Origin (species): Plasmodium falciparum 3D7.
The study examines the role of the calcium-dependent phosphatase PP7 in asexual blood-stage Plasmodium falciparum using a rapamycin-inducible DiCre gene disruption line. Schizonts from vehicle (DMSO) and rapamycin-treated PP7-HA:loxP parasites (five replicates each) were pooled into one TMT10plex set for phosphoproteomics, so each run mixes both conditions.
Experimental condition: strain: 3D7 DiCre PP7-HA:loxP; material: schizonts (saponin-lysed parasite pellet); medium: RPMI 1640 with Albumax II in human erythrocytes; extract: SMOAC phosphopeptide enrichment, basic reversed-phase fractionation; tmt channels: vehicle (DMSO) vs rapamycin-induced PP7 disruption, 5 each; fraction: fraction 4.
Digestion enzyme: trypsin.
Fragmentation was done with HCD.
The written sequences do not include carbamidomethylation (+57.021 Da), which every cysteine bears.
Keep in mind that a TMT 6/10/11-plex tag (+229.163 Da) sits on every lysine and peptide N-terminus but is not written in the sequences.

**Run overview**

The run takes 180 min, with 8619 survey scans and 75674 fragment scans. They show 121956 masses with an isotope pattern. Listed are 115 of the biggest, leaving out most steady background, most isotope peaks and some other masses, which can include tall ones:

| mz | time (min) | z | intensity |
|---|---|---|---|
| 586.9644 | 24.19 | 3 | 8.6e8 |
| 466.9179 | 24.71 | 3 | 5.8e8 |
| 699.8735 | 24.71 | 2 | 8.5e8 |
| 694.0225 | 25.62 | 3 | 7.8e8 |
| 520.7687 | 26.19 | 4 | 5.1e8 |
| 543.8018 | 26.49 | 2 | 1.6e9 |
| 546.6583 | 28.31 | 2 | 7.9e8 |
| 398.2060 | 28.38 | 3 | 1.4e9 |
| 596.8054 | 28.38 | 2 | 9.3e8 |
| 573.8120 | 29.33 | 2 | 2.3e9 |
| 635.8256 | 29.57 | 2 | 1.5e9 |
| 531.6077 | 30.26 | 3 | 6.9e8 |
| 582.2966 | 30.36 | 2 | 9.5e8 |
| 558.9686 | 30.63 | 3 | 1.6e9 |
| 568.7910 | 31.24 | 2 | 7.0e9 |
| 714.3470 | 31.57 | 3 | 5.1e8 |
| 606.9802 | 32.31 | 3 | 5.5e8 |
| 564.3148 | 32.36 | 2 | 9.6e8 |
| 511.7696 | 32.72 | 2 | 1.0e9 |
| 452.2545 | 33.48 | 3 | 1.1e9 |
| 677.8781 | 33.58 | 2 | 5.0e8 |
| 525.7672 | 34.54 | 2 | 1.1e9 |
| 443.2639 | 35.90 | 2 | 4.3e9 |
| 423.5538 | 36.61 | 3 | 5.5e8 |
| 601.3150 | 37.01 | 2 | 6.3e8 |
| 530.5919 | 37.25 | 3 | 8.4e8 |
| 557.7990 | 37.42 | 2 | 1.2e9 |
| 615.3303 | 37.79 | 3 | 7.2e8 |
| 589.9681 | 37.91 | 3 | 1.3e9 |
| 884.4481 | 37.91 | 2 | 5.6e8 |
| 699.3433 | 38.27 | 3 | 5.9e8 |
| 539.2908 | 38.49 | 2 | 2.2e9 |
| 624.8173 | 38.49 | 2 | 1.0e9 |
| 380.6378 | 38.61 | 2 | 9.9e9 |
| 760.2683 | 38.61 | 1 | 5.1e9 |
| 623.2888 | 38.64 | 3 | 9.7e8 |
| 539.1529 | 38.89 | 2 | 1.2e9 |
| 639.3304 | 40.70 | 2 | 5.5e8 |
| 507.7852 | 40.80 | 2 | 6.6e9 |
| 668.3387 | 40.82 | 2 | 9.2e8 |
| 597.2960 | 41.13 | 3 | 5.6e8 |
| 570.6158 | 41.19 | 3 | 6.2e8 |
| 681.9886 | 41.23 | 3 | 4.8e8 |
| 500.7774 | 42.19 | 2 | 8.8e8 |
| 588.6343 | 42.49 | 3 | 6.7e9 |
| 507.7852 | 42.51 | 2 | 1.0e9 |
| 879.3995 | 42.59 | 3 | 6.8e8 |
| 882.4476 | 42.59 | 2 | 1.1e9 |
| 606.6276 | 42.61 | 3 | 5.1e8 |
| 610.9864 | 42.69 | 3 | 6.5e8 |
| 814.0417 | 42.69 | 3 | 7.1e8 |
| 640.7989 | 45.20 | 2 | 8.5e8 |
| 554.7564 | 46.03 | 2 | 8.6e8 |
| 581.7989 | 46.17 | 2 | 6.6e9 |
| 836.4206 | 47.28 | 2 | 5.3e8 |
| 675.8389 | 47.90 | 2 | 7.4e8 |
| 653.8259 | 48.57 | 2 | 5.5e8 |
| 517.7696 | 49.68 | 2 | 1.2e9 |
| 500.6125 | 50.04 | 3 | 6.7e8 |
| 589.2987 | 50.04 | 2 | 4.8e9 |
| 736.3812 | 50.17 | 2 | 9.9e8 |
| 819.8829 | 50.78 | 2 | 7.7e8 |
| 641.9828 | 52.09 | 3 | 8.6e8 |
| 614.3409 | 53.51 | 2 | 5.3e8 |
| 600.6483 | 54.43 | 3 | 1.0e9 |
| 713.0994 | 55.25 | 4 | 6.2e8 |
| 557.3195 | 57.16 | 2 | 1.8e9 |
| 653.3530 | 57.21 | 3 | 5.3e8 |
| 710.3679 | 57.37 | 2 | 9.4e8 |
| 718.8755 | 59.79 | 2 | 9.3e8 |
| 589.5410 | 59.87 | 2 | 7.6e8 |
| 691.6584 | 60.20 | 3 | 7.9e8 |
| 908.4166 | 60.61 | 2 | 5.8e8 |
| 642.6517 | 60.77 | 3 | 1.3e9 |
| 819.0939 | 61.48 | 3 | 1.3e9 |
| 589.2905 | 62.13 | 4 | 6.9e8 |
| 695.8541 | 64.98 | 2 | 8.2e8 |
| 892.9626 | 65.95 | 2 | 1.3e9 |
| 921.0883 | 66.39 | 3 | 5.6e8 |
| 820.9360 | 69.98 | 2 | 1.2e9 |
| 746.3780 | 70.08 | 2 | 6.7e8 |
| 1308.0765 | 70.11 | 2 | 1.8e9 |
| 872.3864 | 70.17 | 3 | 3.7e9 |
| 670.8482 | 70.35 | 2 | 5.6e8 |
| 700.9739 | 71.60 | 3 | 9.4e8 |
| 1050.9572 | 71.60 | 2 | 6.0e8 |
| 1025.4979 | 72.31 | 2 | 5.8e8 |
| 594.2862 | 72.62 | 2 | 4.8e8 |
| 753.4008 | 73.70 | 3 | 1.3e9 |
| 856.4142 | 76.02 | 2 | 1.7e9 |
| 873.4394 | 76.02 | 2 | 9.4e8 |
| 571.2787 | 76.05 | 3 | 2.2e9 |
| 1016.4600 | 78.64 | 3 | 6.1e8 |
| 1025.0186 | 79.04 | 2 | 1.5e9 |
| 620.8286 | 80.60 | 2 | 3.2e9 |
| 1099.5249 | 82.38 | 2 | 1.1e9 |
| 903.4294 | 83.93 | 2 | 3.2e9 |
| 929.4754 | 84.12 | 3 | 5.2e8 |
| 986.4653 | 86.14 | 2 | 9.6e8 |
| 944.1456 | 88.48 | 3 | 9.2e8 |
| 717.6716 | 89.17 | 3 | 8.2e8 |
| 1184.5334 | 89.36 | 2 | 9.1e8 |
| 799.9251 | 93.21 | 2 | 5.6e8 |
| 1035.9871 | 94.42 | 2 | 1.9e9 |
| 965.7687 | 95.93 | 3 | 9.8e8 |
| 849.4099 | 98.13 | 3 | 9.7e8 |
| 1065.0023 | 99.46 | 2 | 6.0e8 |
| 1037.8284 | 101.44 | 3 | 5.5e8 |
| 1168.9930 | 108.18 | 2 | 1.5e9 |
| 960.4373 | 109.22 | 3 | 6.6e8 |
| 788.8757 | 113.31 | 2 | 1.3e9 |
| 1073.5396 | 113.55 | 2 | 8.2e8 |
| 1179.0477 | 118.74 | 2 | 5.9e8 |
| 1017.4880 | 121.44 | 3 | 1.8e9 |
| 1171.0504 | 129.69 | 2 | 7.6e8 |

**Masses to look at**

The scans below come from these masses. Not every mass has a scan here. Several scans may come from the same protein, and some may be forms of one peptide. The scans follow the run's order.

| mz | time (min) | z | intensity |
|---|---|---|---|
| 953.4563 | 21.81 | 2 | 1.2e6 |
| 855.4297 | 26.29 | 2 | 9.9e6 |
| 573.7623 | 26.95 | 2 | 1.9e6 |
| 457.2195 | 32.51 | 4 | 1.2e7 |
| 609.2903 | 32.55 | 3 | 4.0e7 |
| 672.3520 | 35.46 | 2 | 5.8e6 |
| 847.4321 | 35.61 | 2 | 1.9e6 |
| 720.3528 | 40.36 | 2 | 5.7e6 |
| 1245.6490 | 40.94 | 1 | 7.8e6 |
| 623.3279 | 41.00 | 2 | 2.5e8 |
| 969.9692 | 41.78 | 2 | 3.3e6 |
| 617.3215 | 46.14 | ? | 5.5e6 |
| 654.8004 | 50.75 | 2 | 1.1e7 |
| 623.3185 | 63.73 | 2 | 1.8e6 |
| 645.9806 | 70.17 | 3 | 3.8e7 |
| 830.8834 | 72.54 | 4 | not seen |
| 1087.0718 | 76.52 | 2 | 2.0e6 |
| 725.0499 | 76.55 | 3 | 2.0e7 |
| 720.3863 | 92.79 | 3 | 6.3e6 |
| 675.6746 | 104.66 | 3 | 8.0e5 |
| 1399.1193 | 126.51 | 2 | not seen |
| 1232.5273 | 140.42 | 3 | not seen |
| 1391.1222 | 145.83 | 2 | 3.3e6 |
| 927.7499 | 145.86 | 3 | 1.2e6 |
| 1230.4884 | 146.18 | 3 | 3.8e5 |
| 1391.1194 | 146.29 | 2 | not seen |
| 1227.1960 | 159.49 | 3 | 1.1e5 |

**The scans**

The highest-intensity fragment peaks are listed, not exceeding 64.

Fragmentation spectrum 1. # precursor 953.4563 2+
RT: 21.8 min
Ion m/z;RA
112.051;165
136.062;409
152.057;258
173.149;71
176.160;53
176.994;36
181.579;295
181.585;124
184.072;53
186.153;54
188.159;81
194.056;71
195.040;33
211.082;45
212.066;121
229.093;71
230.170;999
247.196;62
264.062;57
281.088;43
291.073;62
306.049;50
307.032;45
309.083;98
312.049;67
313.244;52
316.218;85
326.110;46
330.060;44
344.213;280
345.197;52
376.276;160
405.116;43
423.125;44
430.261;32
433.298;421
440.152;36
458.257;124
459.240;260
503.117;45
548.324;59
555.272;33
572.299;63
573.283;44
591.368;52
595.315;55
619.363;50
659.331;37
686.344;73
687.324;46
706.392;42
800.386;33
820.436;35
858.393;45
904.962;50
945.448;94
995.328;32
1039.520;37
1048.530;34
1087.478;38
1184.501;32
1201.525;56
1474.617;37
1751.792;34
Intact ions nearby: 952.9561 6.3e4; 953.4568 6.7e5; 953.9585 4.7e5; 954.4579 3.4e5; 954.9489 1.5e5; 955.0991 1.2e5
Explained peaks: y1 (376.276), y2 (433.298), y3 (548.324), y4 (619.363), y5 (706.392), y6 (820.436), y8 (1048.530), b1 (344.213), b2 (459.240), b3 (573.283), b4 (687.324), b6 (858.393), b3-H2O (555.272), a1 (316.218), a4 (659.331), intact tag (230.170)
Leading candidate: NDNNGNNNNSADGK
Confidence: almost certain, 99%
From: Uncharacterized protein (PF3D7_1332200, A0A5K1K8U2)

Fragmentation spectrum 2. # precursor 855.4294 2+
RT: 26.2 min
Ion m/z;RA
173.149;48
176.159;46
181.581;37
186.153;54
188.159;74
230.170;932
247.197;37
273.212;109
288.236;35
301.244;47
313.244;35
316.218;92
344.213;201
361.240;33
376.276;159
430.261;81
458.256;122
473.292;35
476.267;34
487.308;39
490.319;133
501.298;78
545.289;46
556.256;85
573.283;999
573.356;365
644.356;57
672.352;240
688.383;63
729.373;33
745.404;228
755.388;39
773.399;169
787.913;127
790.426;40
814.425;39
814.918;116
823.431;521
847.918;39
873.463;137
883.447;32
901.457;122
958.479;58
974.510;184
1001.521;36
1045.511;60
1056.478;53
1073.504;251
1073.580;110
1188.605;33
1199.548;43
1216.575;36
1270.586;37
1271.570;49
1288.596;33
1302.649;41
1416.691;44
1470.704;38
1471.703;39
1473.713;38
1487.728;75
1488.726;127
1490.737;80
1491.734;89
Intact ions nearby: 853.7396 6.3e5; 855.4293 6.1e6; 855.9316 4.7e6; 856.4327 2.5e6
Explained peaks: y1 (376.276), y2 (490.319), b1 (344.213), b2 (458.256), b3 (573.283), b4 (672.352), b5 (773.399), b6 (901.457), b7 (958.479), b8 (1073.504), y2-NH3 (473.292), y3-CH4SO (573.356), y4-CH4SO (688.383), y7-CH4SO (974.510), y8-CH4SO (1073.580), y9-CH4SO (1188.605), y10-CH4SO (1302.649), b3-NH3 (556.256), b5-H2O (755.388), b6-H2O (883.447), b8-NH3 (1056.478), b10-CH4SO (1270.586), a1 (316.218), a2 (430.261), a3 (545.289), a4 (644.356), a5 (745.404), a6 (873.463), a8 (1045.511), precursor-CH4SO 2+ (823.431), intact tag (230.170)
Leading candidate: NNDVTQGDM[Oxidation]NK
Confidence: almost certain, 99%
From: FoP domain-containing protein, putative (PF3D7_0519700, C0H4F1)

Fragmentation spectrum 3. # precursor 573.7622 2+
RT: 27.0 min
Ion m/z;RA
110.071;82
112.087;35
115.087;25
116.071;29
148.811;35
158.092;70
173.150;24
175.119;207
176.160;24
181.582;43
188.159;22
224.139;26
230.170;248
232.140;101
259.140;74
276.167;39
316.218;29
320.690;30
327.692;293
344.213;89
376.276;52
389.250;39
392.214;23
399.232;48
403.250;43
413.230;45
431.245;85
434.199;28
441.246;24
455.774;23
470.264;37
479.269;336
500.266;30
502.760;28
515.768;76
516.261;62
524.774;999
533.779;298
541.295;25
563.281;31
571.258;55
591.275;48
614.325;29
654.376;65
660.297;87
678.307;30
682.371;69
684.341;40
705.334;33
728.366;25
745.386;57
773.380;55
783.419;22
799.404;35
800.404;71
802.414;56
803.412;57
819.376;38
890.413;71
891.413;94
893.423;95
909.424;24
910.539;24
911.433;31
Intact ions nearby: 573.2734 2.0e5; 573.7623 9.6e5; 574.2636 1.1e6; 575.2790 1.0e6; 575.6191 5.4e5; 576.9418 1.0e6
Explained peaks: y1 (175.119), y2 (276.167), y3 (389.250), b1 (344.213), b2 (431.245), b3 (591.275), y1-NH3 (158.092), y2-NH3 (259.140), y6-H3PO4 (705.334), b2-H2O (413.230), b4-H3PO4 (660.297), b5-H3PO4 (773.380), a1 (316.218), a2 (403.250), a3 (563.281), precursor-H3PO4 2+ (524.774), immonium R-NH3 (112.087), intact tag (230.170)
Leading candidate: NSCS[Phospho]LTR
Confidence: almost certain, 98%
From: Uncharacterized protein (PF3D7_1332200, A0A5K1K8U2)

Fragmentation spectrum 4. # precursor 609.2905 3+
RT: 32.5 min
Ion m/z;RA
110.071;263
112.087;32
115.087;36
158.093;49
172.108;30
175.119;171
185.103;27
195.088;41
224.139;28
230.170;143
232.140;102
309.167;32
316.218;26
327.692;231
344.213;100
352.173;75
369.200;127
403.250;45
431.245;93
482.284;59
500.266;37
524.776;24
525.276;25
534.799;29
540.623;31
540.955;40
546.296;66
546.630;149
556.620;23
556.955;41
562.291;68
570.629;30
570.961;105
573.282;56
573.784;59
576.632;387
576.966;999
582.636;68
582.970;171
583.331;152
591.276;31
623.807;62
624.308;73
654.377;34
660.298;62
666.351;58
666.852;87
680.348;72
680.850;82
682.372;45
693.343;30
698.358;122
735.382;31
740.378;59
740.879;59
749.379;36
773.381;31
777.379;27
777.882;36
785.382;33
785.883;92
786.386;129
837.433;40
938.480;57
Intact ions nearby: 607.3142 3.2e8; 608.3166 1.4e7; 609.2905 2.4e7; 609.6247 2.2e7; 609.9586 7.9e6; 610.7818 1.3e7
Compared with scan 3, the neutral mass is about 679.34 Da heavier. The peaks in common include that scan's b1, b2, b3 and y1.
Explained peaks: y1 (175.119), y2 (232.140), y3 (369.200), y3 2+ (185.103), y4 (482.284), y5 (583.331), y6 (698.358), y9 2+ (534.799), b1 (344.213), b2 (431.245), b3 (591.276), y1-NH3 (158.093), y3-NH3 (352.173), y6-H2O (680.348), y7-NH3 (837.433), y8-NH3 (938.480), b4-H3PO4 (660.298), b5-H3PO4 (773.381), b8-H3PO4 2+ (573.282), b9-H3PO4 2+ (623.807), a1 (316.218), a2 (403.250), precursor-H3PO4 3+ (576.632), int. HG (195.088), immonium H (110.071), immonium R-NH3 (112.087), intact tag (230.170), b8-H3PO4 2+ isotope (573.784), b9-H3PO4 2+ isotope (624.308)
Leading candidate: NSCS[Phospho]LTRDTIHGR
Confidence: almost certain, 98%
From: Uncharacterized protein (PF3D7_1332200, A0A5K1K8U2)

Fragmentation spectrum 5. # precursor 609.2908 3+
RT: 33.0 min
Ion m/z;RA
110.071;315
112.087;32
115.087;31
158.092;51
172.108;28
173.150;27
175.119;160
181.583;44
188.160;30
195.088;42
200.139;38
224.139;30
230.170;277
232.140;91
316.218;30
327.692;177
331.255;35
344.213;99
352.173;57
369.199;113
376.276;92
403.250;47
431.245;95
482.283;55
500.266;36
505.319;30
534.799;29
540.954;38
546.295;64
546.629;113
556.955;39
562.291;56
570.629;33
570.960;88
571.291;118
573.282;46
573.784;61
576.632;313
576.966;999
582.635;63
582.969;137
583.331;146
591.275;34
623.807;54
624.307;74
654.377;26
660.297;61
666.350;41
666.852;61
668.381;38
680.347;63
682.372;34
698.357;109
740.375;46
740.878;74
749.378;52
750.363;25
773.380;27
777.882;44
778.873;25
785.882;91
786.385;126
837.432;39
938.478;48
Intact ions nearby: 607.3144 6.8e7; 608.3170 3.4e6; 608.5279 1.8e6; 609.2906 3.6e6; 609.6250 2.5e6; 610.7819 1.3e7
Same precursor as scan 4. The peaks in common include that scan's b3, y1, y2, y3, y4, y5, y6 and y9 2+.
Explained peaks: y1 (175.119), y2 (232.140), y3 (369.199), y4 (482.283), y5 (583.331), y6 (698.357), y9 2+ (534.799), b1 (344.213), b2 (431.245), b3 (591.275), y1-NH3 (158.092), y3-NH3 (352.173), y6-H2O (680.347), y7-NH3 (837.432), y8-NH3 (938.478), b4-H3PO4 (660.297), b5-H3PO4 (773.380), b8-H3PO4 2+ (573.282), b9-H3PO4 2+ (623.807), a1 (316.218), a2 (403.250), precursor-H3PO4 3+ (576.632), immonium H (110.071), immonium R-NH3 (112.087), intact tag (230.170), b8-H3PO4 2+ isotope (573.784), b9-H3PO4 2+ isotope (624.307)
Leading candidate: NSCS[Phospho]LTRDTIHGR
Confidence: almost certain, 98%
From: Uncharacterized protein (PF3D7_1332200, A0A5K1K8U2)

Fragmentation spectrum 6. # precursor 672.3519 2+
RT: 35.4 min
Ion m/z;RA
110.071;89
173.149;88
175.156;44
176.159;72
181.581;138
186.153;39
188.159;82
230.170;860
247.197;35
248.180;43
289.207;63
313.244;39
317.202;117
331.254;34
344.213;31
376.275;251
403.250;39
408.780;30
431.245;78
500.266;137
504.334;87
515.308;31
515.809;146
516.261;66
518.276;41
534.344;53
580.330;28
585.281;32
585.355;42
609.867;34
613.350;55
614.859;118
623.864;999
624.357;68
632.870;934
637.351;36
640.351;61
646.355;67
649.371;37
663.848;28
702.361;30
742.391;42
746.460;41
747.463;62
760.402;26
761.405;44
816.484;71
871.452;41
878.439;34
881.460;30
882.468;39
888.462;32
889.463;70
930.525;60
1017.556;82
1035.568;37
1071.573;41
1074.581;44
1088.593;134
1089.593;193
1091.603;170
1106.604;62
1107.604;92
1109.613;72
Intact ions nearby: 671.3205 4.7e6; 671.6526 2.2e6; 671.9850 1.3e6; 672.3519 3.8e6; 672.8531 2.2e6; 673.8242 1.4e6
Explained peaks: y1 (376.275), y2 (504.334), y4 (746.460), b1 (317.202), b2 (431.245), b3-H3PO4 (500.266), b4-H3PO4 (613.350), b5-H3PO4 (742.391), a1 (289.207), a2 (403.250), intact tag (230.170)
Leading candidate: SNS[Phospho]IEQK
Confidence: highly likely, 90%
From: Uncharacterized protein (PF3D7_1332200, A0A5K1K8U2)

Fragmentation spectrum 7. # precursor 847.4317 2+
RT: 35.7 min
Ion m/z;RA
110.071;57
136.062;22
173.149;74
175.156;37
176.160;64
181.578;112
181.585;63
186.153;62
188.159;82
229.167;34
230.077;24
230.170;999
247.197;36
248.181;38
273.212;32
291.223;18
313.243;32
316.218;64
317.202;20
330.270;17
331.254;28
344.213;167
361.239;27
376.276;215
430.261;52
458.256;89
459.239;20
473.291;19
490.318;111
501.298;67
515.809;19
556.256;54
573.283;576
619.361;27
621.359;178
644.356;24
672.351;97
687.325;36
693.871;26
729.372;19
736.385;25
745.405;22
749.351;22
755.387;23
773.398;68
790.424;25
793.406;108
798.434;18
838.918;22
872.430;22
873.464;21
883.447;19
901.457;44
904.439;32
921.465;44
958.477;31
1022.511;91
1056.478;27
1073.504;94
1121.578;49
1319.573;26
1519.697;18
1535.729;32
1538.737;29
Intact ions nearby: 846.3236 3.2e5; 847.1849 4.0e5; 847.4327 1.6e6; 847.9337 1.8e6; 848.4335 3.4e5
Compared with scan 2, this peptide measures about 16.00 Da lighter. The peaks in common include that scan's b3, b4, b5, b6, b7, b8, y1 and y2.
Explained peaks: y1 (376.276), y2 (490.318), y3 (621.359), y4 (736.385), y5 (793.406), y6 (921.465), y7 (1022.511), y8 (1121.578), b1 (344.213), b2 (458.256), b3 (573.283), b4 (672.351), b5 (773.398), b6 (901.457), b7 (958.477), b8 (1073.504), y2-NH3 (473.291), y6-NH3 (904.439), b3-NH3 (556.256), b5-H2O (755.387), b6-H2O (883.447), b8-NH3 (1056.478), a1 (316.218), a2 (430.261), a4 (644.356), a5 (745.405), a6 (873.464), precursor-NH3 2+ (838.918), int. ND (230.077), intact tag (230.170)
Leading candidate: NNDVTQGDMNK
Confidence: almost certain, 99%
From: FoP domain-containing protein, putative (PF3D7_0519700, C0H4F1)

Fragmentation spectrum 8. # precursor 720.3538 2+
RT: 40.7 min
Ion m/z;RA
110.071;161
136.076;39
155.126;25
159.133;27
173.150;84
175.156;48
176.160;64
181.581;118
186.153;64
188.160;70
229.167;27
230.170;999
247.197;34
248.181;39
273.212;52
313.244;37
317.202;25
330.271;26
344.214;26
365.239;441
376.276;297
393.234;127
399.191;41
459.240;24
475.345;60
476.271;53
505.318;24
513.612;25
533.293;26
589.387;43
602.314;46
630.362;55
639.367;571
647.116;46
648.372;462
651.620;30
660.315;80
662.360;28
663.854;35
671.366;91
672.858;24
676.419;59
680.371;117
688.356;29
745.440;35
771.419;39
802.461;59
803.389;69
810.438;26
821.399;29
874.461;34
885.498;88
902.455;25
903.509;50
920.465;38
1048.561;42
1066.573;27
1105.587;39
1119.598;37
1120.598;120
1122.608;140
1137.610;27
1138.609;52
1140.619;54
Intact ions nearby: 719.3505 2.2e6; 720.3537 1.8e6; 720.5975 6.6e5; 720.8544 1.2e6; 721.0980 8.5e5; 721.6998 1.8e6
Explained peaks: y1 (376.276), y2 (475.345), y3 (589.387), y4 (676.419), b1 (393.234), y5-H3PO4 (745.440), y6-H3PO4 (802.461), b2-CH4SO (476.271), b3-CH4SO (533.293), a1 (365.239), precursor-H3PO4 2+ (671.366), precursor-CH4SO 2+ (688.356), immonium Y (136.076), intact tag (230.170)
Leading candidate: YM[Oxidation]GS[Phospho]SNVK
Confidence: highly likely, 95%
From: FoP domain-containing protein, putative (PF3D7_0519700, C0H4F1)

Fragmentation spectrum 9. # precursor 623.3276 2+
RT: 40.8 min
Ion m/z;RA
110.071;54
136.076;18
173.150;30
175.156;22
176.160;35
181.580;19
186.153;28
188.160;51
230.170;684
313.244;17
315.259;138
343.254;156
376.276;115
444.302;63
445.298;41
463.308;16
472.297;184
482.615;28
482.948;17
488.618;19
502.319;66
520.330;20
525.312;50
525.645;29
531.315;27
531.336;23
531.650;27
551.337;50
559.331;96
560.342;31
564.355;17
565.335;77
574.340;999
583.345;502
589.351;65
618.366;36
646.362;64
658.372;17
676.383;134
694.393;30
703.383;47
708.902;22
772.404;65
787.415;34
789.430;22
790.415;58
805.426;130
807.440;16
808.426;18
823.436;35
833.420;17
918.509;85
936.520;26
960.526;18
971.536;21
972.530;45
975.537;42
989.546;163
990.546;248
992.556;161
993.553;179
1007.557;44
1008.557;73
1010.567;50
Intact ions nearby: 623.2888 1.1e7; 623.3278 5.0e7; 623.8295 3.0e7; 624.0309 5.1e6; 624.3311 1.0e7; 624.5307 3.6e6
Explained peaks: y1 (376.276), b1 (343.254), b2 (472.297), b3 (559.331), b4 (646.362), b5 (703.383), y2-H3PO4 (445.298), y3-H3PO4 (502.319), y4-H3PO4 (589.351), y5-H3PO4 (676.383), y6-H3PO4 (805.426), b6-H3PO4 (772.404), a1 (315.259), a2 (444.302), a3 (531.336), a4 (618.366), precursor-H3PO4 2+ (574.340), intact tag (230.170)
Leading candidate: LESSGS[Phospho]K
Confidence: highly likely, 90%
Alternatives: LESS[Phospho]GSK [less likely, 10%]
Positional isomers that this scan does not fully resolve.
From: Uncharacterized protein (PF3D7_1332200, A0A5K1K8U2)

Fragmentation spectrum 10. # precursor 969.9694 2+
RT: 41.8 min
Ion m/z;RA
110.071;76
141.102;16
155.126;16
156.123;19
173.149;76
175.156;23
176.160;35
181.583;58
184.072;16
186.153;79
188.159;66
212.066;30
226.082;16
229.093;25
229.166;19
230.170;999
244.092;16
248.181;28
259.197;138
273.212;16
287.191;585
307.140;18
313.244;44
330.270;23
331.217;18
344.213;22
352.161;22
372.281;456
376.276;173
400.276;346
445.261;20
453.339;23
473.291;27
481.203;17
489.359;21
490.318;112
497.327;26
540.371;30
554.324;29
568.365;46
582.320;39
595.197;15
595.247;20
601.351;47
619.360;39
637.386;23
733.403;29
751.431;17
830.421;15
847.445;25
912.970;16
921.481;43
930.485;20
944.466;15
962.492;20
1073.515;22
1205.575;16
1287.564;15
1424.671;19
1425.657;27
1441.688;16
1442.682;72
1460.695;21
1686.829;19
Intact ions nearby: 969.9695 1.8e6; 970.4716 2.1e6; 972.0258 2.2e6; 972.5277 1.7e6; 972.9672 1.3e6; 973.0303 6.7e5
Explained peaks: y1 (376.276), y2 (490.318), y3 (619.360), y4 (733.403), y5 (847.445), b1 (287.191), b2 (400.276), b3 (497.327), b4 (568.365), y2-NH3 (473.291), y3-H2O (601.351), y5-NH3 (830.421), y6-NH3 (944.466), y11-H3PO4 (1441.688), b5-H3PO4 (637.386), b6-H3PO4 (751.431), a1 (259.197), a2 (372.281), a4 (540.371), int. NE-H2O (226.082), int. NN (229.093), int. NE (244.092), intact tag (230.170)
Leading candidate: GLPAS[Phospho]NENNNENK
Confidence: almost certain, 99%
From: Uncharacterized protein (PF3D7_1332200, A0A5K1K8U2)

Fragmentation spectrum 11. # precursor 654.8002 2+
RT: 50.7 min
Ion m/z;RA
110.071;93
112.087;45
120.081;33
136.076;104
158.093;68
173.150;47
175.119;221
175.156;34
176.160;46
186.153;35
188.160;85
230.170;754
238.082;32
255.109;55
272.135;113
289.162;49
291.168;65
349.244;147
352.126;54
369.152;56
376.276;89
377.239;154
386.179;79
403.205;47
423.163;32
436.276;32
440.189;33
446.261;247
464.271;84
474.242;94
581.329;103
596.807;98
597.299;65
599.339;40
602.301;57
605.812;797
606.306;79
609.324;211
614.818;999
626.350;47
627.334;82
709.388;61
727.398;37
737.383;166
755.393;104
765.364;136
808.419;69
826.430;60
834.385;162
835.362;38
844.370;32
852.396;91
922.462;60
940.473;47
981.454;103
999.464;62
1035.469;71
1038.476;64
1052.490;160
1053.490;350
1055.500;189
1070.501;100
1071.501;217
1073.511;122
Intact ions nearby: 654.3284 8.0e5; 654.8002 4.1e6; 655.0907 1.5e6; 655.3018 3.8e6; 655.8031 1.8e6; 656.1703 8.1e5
Explained peaks: y1 (175.119), y2 (289.162), y3 (403.205), y4 (474.242), y5 (602.301), y6 (765.364), b1 (377.239), b4 (835.362), y1-NH3 (158.093), y2-NH3 (272.135), y3-NH3 (386.179), y7-H3PO4 (834.385), b2-H3PO4 (446.261), b3-H3PO4 (609.324), b4-H3PO4 (737.383), b5-H3PO4 (808.419), b6-H3PO4 (922.462), a1 (349.244), precursor-H3PO4 2+ (605.812), immonium R-NH3 (112.087), immonium F (120.081), immonium Y (136.076), intact tag (230.170)
Leading candidate: FS[Phospho]YQANNR
Confidence: almost certain, 99%
From: FoP domain-containing protein, putative (PF3D7_0519700, C0H4F1)

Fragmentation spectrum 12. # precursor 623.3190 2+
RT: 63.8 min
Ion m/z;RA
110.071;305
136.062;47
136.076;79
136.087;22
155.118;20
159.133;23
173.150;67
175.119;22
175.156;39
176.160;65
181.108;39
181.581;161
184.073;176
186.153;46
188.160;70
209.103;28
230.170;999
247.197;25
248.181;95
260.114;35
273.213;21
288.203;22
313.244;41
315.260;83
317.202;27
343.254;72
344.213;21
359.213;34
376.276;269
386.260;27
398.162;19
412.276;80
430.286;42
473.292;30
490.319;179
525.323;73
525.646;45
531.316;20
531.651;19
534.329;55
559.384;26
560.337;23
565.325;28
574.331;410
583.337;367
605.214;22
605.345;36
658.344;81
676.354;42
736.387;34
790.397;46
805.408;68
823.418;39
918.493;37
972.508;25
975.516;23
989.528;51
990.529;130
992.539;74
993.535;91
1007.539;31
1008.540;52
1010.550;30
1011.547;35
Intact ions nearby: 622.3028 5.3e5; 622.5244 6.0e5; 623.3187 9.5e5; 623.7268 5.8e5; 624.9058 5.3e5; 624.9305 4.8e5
Explained peaks: no assignments
Leading candidate: unassigned

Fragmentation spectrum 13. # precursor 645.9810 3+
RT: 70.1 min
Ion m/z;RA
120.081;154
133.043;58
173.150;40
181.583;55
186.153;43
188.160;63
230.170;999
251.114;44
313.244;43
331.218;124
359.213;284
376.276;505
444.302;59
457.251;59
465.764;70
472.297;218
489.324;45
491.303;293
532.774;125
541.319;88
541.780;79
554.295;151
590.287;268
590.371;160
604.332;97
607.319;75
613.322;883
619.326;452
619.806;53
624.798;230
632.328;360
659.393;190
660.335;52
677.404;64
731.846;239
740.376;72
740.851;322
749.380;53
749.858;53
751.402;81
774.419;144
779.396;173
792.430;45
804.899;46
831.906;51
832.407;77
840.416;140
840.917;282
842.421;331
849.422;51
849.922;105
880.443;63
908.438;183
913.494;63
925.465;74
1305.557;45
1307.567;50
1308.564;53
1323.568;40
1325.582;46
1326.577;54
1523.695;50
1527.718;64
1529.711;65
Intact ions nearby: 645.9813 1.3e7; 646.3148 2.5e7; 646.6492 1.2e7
Explained peaks: y1 (376.276), y2 (491.303), y3 (590.371), b1 (359.213), b2 (472.297), b3 (632.328), b4 (779.396), b5 (908.438), b6 2+ (532.774), b7 2+ (590.287), y4-H3PO4 (659.393), y5-H3PO4 (774.419), y6-H3PO4 2+ (465.764), y10-H3PO4 2+ (740.376), b8-H3PO4 2+ (624.798), b10-H3PO4 2+ (731.846), a1 (331.218), a2 (444.302), a3 (604.332), a4 (751.402), a5 (880.443), precursor-H3PO4 3+ (613.322), immonium F (120.081), immonium C(cam) (133.043), intact tag (230.170)
Leading candidate: ELCFERDS[Phospho]VDK
Confidence: almost certain, 99%
From: Uncharacterized protein (PF3D7_1470100, Q8IKD7)

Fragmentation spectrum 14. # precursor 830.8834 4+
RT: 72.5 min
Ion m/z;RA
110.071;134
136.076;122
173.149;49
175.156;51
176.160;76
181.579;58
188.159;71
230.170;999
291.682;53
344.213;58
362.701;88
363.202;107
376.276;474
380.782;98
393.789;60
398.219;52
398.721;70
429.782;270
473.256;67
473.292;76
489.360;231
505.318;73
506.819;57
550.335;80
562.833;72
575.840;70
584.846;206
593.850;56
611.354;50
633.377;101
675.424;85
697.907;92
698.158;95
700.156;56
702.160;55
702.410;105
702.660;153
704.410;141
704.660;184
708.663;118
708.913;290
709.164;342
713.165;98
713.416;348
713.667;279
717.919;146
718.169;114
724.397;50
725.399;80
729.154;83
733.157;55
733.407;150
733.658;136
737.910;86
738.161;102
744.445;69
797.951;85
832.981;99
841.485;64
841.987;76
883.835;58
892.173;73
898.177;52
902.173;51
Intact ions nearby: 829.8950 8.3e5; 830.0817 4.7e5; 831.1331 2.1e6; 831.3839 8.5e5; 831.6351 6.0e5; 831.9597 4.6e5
Explained peaks: no assignments
Leading candidate: unassigned

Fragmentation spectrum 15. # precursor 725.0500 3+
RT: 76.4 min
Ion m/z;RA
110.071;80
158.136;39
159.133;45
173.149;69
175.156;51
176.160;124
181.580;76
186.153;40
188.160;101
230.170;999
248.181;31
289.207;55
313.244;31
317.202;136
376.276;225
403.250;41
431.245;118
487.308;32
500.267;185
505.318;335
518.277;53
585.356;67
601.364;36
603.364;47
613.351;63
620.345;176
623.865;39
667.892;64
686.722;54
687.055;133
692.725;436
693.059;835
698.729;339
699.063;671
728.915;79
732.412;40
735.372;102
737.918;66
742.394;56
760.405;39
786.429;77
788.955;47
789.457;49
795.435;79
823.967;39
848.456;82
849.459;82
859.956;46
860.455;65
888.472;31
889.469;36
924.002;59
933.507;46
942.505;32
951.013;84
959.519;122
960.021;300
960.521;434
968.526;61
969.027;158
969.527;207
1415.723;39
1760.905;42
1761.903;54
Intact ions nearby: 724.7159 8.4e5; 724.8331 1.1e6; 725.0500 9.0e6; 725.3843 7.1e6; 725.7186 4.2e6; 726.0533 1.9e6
Against scan 6, the neutral mass is about 829.44 Da heavier. Recurring here: scan 6's b1, b2 and y1.
Explained peaks: y1 (376.276), y2 (505.318), y3 (620.345), y4 (735.372), y5 (848.456), y6 2+ (603.364), b1 (317.202), b2 (431.245), y2-H2O (487.308), b3-H3PO4 (500.267), b4-H3PO4 (613.351), b5-H3PO4 (742.394), a1 (289.207), a2 (403.250), intact tag (230.170), y5 isotope (849.459)
Leading candidate: SNS[Phospho]IEQKLDDEK
Confidence: almost certain, 99%
From: Uncharacterized protein (PF3D7_1332200, A0A5K1K8U2)

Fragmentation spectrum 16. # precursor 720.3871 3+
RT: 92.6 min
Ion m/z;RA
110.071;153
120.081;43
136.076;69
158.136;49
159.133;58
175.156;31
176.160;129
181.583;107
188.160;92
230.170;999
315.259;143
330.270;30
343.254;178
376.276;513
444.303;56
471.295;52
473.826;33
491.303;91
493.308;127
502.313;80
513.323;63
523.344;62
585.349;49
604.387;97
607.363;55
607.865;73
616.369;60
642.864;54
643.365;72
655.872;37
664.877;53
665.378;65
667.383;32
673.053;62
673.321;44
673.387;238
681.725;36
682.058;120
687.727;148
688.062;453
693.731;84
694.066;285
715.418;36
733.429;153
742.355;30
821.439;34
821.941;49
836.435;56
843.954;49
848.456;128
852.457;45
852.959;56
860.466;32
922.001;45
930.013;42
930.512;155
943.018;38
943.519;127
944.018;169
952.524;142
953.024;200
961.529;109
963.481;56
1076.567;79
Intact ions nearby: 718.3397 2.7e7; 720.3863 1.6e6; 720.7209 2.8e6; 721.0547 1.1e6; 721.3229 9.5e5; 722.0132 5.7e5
Explained peaks: y1 (376.276), y2 (491.303), y3 (604.387), y4 (733.429), y5 (848.456), y6 (963.481), y7 (1076.567), b1 (343.254), b2 (444.303), y4-H2O (715.418), b3-H3PO4 (513.323), b5-H3PO4 2+ (493.308), b7-H3PO4 2+ (607.363), b8-H3PO4 2+ (664.877), a1 (315.259), precursor-H3PO4 3+ (687.727), intact tag (230.170), b7-H3PO4 2+ isotope (607.865), b8-H3PO4 2+ isotope (665.378)
Leading candidate: LTS[Phospho]KDLDDELDK
Confidence: almost certain, 98%
From: FoP domain-containing protein, putative (PF3D7_0519700, C0H4F1)

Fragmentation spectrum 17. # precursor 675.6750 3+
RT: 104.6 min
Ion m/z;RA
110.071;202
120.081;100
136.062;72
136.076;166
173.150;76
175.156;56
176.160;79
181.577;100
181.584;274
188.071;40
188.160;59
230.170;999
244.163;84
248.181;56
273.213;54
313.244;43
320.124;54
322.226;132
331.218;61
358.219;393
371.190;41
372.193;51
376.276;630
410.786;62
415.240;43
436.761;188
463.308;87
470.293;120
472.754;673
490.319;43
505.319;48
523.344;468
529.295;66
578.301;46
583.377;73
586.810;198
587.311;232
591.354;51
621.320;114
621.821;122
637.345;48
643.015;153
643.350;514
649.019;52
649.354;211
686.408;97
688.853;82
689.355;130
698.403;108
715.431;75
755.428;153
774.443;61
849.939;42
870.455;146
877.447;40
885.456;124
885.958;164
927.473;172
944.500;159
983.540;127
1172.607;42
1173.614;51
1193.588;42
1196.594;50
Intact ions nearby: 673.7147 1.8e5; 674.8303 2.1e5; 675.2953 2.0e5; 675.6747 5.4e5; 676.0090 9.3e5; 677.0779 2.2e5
Explained peaks: y1 (376.276), y2 (523.344), y3 (686.408), b1 (331.218), b2 2+ (244.163), b4 (715.431), b4 2+ (358.219), b5 2+ (415.240), b6 (944.500), b6 2+ (472.754), b7 2+ (529.295), b8 (1172.607), b8 2+ (586.810), y4-H3PO4 (755.428), y5-H3PO4 (870.455), y6-H3PO4 (983.540), b2-NH3 (470.293), b3-NH3 (583.377), b4-NH3 (698.403), b6-NH3 (927.473), b8-NH3 2+ (578.301), b9-H3PO4 2+ (621.320), precursor-H3PO4 3+ (643.015), immonium F (120.081), immonium Y (136.076), intact tag (230.170), b8 2+ isotope (587.311), b9-H3PO4 2+ isotope (621.821), b8 isotope (1173.614)
Leading candidate: TRLDNDLDS[Phospho]YFK
Confidence: almost certain, 99%
From: FoP domain-containing protein, putative (PF3D7_0519700, C0H4F1)

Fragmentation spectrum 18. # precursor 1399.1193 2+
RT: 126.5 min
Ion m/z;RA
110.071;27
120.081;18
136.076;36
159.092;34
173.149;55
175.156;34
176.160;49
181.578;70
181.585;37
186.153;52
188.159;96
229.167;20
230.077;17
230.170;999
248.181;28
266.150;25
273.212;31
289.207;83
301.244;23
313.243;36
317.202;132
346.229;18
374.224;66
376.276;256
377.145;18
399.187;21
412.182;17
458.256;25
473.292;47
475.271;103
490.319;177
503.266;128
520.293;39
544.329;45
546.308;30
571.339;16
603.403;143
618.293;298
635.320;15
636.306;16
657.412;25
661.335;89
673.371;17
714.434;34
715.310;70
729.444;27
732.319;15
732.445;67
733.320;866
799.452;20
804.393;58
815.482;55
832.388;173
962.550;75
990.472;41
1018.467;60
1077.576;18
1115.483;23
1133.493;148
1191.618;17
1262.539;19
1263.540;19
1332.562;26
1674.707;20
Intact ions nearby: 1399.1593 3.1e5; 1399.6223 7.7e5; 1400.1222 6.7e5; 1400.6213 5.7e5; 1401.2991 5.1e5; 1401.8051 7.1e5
Explained peaks: y1 (376.276), y2 (490.319), y3 (603.403), y4 (732.445), b1 (317.202), b2 (374.224), b3 (503.266), b4 (618.293), b5 (733.320), b6 (832.388), b7 (1018.467), b8 (1133.493), b9 (1262.539), y2-NH3 (473.292), y4-H2O (714.434), y5-CH4SO (815.482), y6-CH4SO (962.550), y7-CH4SO (1077.576), y8-CH4SO (1191.618), b5-H2O (715.310), b8-H2O (1115.483), a1 (289.207), a2 (346.229), a3 (475.271), a6 (804.393), a7 (990.472), int. ND (230.077), int. NDF (377.145), immonium F (120.081), immonium W (159.092), intact tag (230.170), b9 isotope (1263.540)
Leading candidate: SGEDDVWDES[Phospho]LNDFM[Oxidation]ELNK
Confidence: almost certain, 99%
From: Uncharacterized protein (PF3D7_1332200, A0A5K1K8U2)

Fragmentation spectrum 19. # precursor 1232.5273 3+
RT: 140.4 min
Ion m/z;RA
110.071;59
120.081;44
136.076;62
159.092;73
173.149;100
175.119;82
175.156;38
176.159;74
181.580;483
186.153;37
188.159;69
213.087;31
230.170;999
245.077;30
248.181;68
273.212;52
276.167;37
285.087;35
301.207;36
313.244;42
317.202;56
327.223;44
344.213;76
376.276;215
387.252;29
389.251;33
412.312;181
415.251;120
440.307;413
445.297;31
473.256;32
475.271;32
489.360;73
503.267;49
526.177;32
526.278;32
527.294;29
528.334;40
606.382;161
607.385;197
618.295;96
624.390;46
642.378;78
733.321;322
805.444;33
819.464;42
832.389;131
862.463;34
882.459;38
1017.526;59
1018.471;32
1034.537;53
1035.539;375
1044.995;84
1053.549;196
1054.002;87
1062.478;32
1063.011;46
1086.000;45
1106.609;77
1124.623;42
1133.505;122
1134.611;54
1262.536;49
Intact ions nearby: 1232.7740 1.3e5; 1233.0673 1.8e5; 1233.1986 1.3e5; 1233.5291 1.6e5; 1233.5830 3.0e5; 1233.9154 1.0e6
Explained peaks: y1 (175.119), y2 (276.167), y3 (389.251), b1 (317.202), b3 (503.267), b4 (618.295), b5 (733.321), b6 (832.389), b7 (1018.471), b8 (1133.505), b9 (1262.536), a3 (475.271), immonium F (120.081), immonium W (159.092), intact tag (230.170)
Leading candidate: SGEDDVWDESLNDFM[Oxidation]ELNKNS[Phospho]CS[Phospho]LTR
Confidence: about even, 40%
Alternatives: SGEDDVWDES[Phospho]LNDFM[Oxidation]ELNKNS[Phospho]CSLTR [less likely, 25%]; SGEDDVWDES[Phospho]LNDFM[Oxidation]ELNKNSCS[Phospho]LTR [less likely, 20%]
Positional isomers that this scan does not fully resolve.
From: Uncharacterized protein (PF3D7_1332200, A0A5K1K8U2)

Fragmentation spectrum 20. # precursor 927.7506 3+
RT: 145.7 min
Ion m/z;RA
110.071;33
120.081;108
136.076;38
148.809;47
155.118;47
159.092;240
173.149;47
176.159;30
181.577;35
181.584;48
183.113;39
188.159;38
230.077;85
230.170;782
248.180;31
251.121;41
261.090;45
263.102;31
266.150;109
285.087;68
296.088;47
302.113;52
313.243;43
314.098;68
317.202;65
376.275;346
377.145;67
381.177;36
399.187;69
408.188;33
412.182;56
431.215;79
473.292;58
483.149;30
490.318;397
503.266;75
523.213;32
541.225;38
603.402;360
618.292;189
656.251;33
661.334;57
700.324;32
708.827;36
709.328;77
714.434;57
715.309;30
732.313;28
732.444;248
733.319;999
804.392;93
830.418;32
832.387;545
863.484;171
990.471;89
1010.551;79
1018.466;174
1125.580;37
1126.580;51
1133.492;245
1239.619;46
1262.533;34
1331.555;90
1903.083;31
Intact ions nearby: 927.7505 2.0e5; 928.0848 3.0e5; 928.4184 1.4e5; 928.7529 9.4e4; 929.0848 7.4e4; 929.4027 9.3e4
Relative to scan 18, the neutral mass is about 15.99 Da lighter. The peaks in common include scan 18's b6, b7, b8, b9, y1, y2, y3 and y4.
Explained peaks: y1 (376.275), y2 (490.318), y3 (603.402), y4 (732.444), y5 (863.484), y6 (1010.551), y7 (1125.580), y8 (1239.619), b1 (317.202), b3 (503.266), b4 (618.292), b5 (733.319), b6 (832.387), b7 (1018.466), b8 (1133.492), b9 (1262.533), y2-NH3 (473.292), y4-H2O (714.434), b5-H2O (715.309), b10-H3PO4 (1331.555), a6 (804.392), a7 (990.471), int. ND (230.077), int. ME (261.090), int. DF (263.102), int. WD (302.113), int. NDF (377.145), immonium F (120.081), immonium W (159.092), intact tag (230.170), y7 isotope (1126.580)
Leading candidate: SGEDDVWDES[Phospho]LNDFMELNK
Confidence: almost certain, 99%
From: Uncharacterized protein (PF3D7_1332200, A0A5K1K8U2)

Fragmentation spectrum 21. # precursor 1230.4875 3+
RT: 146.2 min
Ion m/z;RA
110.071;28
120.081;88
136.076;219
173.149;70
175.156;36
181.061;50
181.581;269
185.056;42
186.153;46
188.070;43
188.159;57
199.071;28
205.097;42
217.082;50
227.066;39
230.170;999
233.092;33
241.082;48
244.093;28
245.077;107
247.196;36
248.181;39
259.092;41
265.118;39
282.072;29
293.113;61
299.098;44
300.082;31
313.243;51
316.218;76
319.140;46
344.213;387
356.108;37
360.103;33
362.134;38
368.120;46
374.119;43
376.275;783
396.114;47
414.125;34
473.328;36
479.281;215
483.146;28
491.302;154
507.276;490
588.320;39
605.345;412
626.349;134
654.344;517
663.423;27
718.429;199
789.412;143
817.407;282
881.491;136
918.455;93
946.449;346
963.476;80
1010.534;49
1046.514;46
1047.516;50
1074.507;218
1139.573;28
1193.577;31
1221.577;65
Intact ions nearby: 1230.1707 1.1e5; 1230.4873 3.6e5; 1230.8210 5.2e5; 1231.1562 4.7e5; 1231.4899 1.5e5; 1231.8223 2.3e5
Explained peaks: y1 (376.275), y2 (491.302), y3 (605.345), y4 (718.429), y5 (881.491), y6 (1010.534), y7 (1139.573), b1 (344.213), b2 (507.276), b3 (654.344), b4 (817.407), b5 (946.449), b6 (1074.507), b7 (1221.577), y3-NH3 (588.320), a1 (316.218), a2 (479.281), a3 (626.349), a4 (789.412), a5 (918.455), a6 (1046.514), a7 (1193.577), int. ED-CO (217.082), int. ED-H2O (227.066), int. EE-H2O (241.082), int. ED (245.077), int. EE (259.092), int. YE-CO (265.118), int. YE (293.113), int. EDE-H2O (356.108), int. DED (360.103), int. EDE (374.119), immonium F (120.081), immonium Y (136.076), intact tag (230.170), a6 isotope (1047.516)
Leading candidate: NYFYEQFDS[Phospho]DNS[Phospho]YEDEDEEYINDK
Confidence: about even, 55%
Alternatives: NYFYEQFDS[Phospho]DNSY[Phospho]EDEDEEYINDK [less likely, 25%]; NYFYEQFDSDNS[Phospho]Y[Phospho]EDEDEEYINDK [less likely, 15%]
Positional isomers that this scan does not fully resolve.
From: Uncharacterized protein (PF3D7_1470100, Q8IKD7)

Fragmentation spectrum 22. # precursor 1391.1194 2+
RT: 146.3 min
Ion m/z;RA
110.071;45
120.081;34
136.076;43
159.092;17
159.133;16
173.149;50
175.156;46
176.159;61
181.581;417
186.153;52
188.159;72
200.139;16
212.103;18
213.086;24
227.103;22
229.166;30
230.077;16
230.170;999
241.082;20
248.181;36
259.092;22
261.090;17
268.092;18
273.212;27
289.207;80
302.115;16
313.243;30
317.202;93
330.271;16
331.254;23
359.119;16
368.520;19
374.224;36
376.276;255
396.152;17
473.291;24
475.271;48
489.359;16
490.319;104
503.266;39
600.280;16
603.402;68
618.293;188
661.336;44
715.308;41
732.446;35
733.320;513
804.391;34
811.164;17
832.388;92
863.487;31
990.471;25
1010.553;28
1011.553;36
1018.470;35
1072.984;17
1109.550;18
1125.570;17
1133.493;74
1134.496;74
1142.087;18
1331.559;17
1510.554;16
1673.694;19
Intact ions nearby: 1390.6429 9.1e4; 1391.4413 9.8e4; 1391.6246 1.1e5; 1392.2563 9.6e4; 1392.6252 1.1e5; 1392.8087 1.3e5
Same neutral mass as scan 20, in a different charge state. Recurring here: that scan's b7, b8, y1, y2, y3, y4, y5 and y6.
Explained peaks: y1 (376.276), y2 (490.319), y3 (603.402), y4 (732.446), y5 (863.487), y6 (1010.553), b1 (317.202), b2 (374.224), b3 (503.266), b4 (618.293), b5 (733.320), b6 (832.388), b7 (1018.470), b8 (1133.493), y2-NH3 (473.291), b4-H2O (600.280), b5-H2O (715.308), b10-H3PO4 (1331.559), a1 (289.207), a3 (475.271), a6 (804.391), a7 (990.471), int. ND (230.077), int. ME (261.090), int. WD (302.115), immonium F (120.081), immonium W (159.092), intact tag (230.170), y6 isotope (1011.553), b8 isotope (1134.496)
Leading candidate: SGEDDVWDES[Phospho]LNDFMELNK
Confidence: almost certain, 99%
From: Uncharacterized protein (PF3D7_1332200, A0A5K1K8U2)

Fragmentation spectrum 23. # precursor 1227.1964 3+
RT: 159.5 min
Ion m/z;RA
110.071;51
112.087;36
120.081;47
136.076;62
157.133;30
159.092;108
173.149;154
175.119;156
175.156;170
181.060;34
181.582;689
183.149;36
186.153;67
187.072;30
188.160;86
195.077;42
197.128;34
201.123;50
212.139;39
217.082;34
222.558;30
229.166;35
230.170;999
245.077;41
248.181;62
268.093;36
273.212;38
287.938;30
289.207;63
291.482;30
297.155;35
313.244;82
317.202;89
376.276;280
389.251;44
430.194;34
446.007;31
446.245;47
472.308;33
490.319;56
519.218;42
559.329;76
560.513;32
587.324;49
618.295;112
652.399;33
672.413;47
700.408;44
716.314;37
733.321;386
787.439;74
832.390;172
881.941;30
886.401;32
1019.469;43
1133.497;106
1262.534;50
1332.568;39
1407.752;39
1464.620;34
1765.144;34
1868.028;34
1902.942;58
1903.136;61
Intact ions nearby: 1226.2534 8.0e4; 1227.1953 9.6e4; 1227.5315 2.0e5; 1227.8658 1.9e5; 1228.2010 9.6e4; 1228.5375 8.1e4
Compared with scan 20, the neutral mass is about 898.34 Da heavier. Recurring here: that scan's b1, b4, b5, b6, b8 and b9.
Explained peaks: y1 (175.119), y3 (389.251), b1 (317.202), b4 (618.295), b5 (733.321), b6 (832.390), b8 (1133.497), b9 (1262.534), a1 (289.207), int. SLND (430.194), immonium R-NH3 (112.087), immonium F (120.081), immonium W (159.092), intact tag (230.170)
Leading candidate: SGEDDVWDESLNDFMELNKNS[Phospho]CS[Phospho]LTR
Confidence: about even, 50%
Alternatives: SGEDDVWDES[Phospho]LNDFMELNKNSCS[Phospho]LTR [less likely, 20%]; SGEDDVWDES[Phospho]LNDFMELNKNS[Phospho]CSLTR [less likely, 15%]; other [less likely, 15%]
Positional isomers that this scan does not fully resolve.
From: Uncharacterized protein (PF3D7_1332200, A0A5K1K8U2)

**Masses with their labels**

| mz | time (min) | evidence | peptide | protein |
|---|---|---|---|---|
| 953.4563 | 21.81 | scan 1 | NDNNGNNNNSADGK | Uncharacterized protein (A0A5K1K8U2) |
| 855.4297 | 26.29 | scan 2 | NNDVTQGDM[Oxidation]NK | FoP domain-containing protein, putative (C0H4F1) |
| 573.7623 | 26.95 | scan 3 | NSCS[Phospho]LTR | Uncharacterized protein (A0A5K1K8U2) |
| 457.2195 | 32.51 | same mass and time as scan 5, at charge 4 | NSCS[Phospho]LTRDTIHGR | Uncharacterized protein (A0A5K1K8U2) |
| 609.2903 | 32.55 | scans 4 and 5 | NSCS[Phospho]LTRDTIHGR | Uncharacterized protein (A0A5K1K8U2) |
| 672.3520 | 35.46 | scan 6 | SNS[Phospho]IEQK | Uncharacterized protein (A0A5K1K8U2) |
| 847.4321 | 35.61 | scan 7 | NNDVTQGDMNK | FoP domain-containing protein, putative (C0H4F1) |
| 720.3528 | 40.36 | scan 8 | YM[Oxidation]GS[Phospho]SNVK | FoP domain-containing protein, putative (C0H4F1) |
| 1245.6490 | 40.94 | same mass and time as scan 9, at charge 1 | LESSGS[Phospho]K (site uncertain) | Uncharacterized protein (A0A5K1K8U2) |
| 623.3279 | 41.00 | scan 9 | LESSGS[Phospho]K (site uncertain) | Uncharacterized protein (A0A5K1K8U2) |
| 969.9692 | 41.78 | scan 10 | GLPAS[Phospho]NENNNENK | Uncharacterized protein (A0A5K1K8U2) |
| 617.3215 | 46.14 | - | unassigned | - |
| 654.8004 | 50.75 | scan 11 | FS[Phospho]YQANNR | FoP domain-containing protein, putative (C0H4F1) |
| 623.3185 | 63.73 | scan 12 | unassigned | - |
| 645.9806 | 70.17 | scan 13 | ELCFERDS[Phospho]VDK | Uncharacterized protein (Q8IKD7) |
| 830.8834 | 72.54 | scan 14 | unassigned | - |
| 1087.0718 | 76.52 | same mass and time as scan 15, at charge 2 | SNS[Phospho]IEQKLDDEK | Uncharacterized protein (A0A5K1K8U2) |
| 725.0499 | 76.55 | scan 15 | SNS[Phospho]IEQKLDDEK | Uncharacterized protein (A0A5K1K8U2) |
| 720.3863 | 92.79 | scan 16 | LTS[Phospho]KDLDDELDK | FoP domain-containing protein, putative (C0H4F1) |
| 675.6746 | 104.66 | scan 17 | TRLDNDLDS[Phospho]YFK | FoP domain-containing protein, putative (C0H4F1) |
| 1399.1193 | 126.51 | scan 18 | SGEDDVWDES[Phospho]LNDFM[Oxidation]ELNK | Uncharacterized protein (A0A5K1K8U2) |
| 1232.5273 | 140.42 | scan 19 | SGEDDVWDESLNDFM[Oxidation]ELNKNS[Phospho]CS[Phospho]LTR (site uncertain) | Uncharacterized protein (A0A5K1K8U2) |
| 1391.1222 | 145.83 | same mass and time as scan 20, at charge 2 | SGEDDVWDES[Phospho]LNDFMELNK | Uncharacterized protein (A0A5K1K8U2) |
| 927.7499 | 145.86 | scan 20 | SGEDDVWDES[Phospho]LNDFMELNK | Uncharacterized protein (A0A5K1K8U2) |
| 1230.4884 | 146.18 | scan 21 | NYFYEQFDS[Phospho]DNS[Phospho]YEDEDEEYINDK (site uncertain) | Uncharacterized protein (Q8IKD7) |
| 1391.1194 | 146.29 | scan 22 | SGEDDVWDES[Phospho]LNDFMELNK | Uncharacterized protein (A0A5K1K8U2) |
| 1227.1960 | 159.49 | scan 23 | SGEDDVWDESLNDFMELNKNS[Phospho]CS[Phospho]LTR (site uncertain) | Uncharacterized protein (A0A5K1K8U2) |

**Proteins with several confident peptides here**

- Scans 1, 3, 4, 5, 6, 9, 10, 15, 18, 19, 20, 22 and 23: 9 peptides of Uncharacterized protein (PF3D7_1332200, A0A5K1K8U2). These scans cover residues 7-38, 554-560, 708-719 and 734-760 of its 1001 residues.
- Scans 2, 7, 8, 11, 16 and 17: 5 peptides of FoP domain-containing protein, putative (PF3D7_0519700, C0H4F1). These scans cover residues 28-35 and 143-185 of its 192 residues.
- Scans 13 and 21: 2 peptides of Uncharacterized protein (PF3D7_1470100, Q8IKD7). These scans cover residues 1488-1498 and 1686-1709 of its 2454 residues.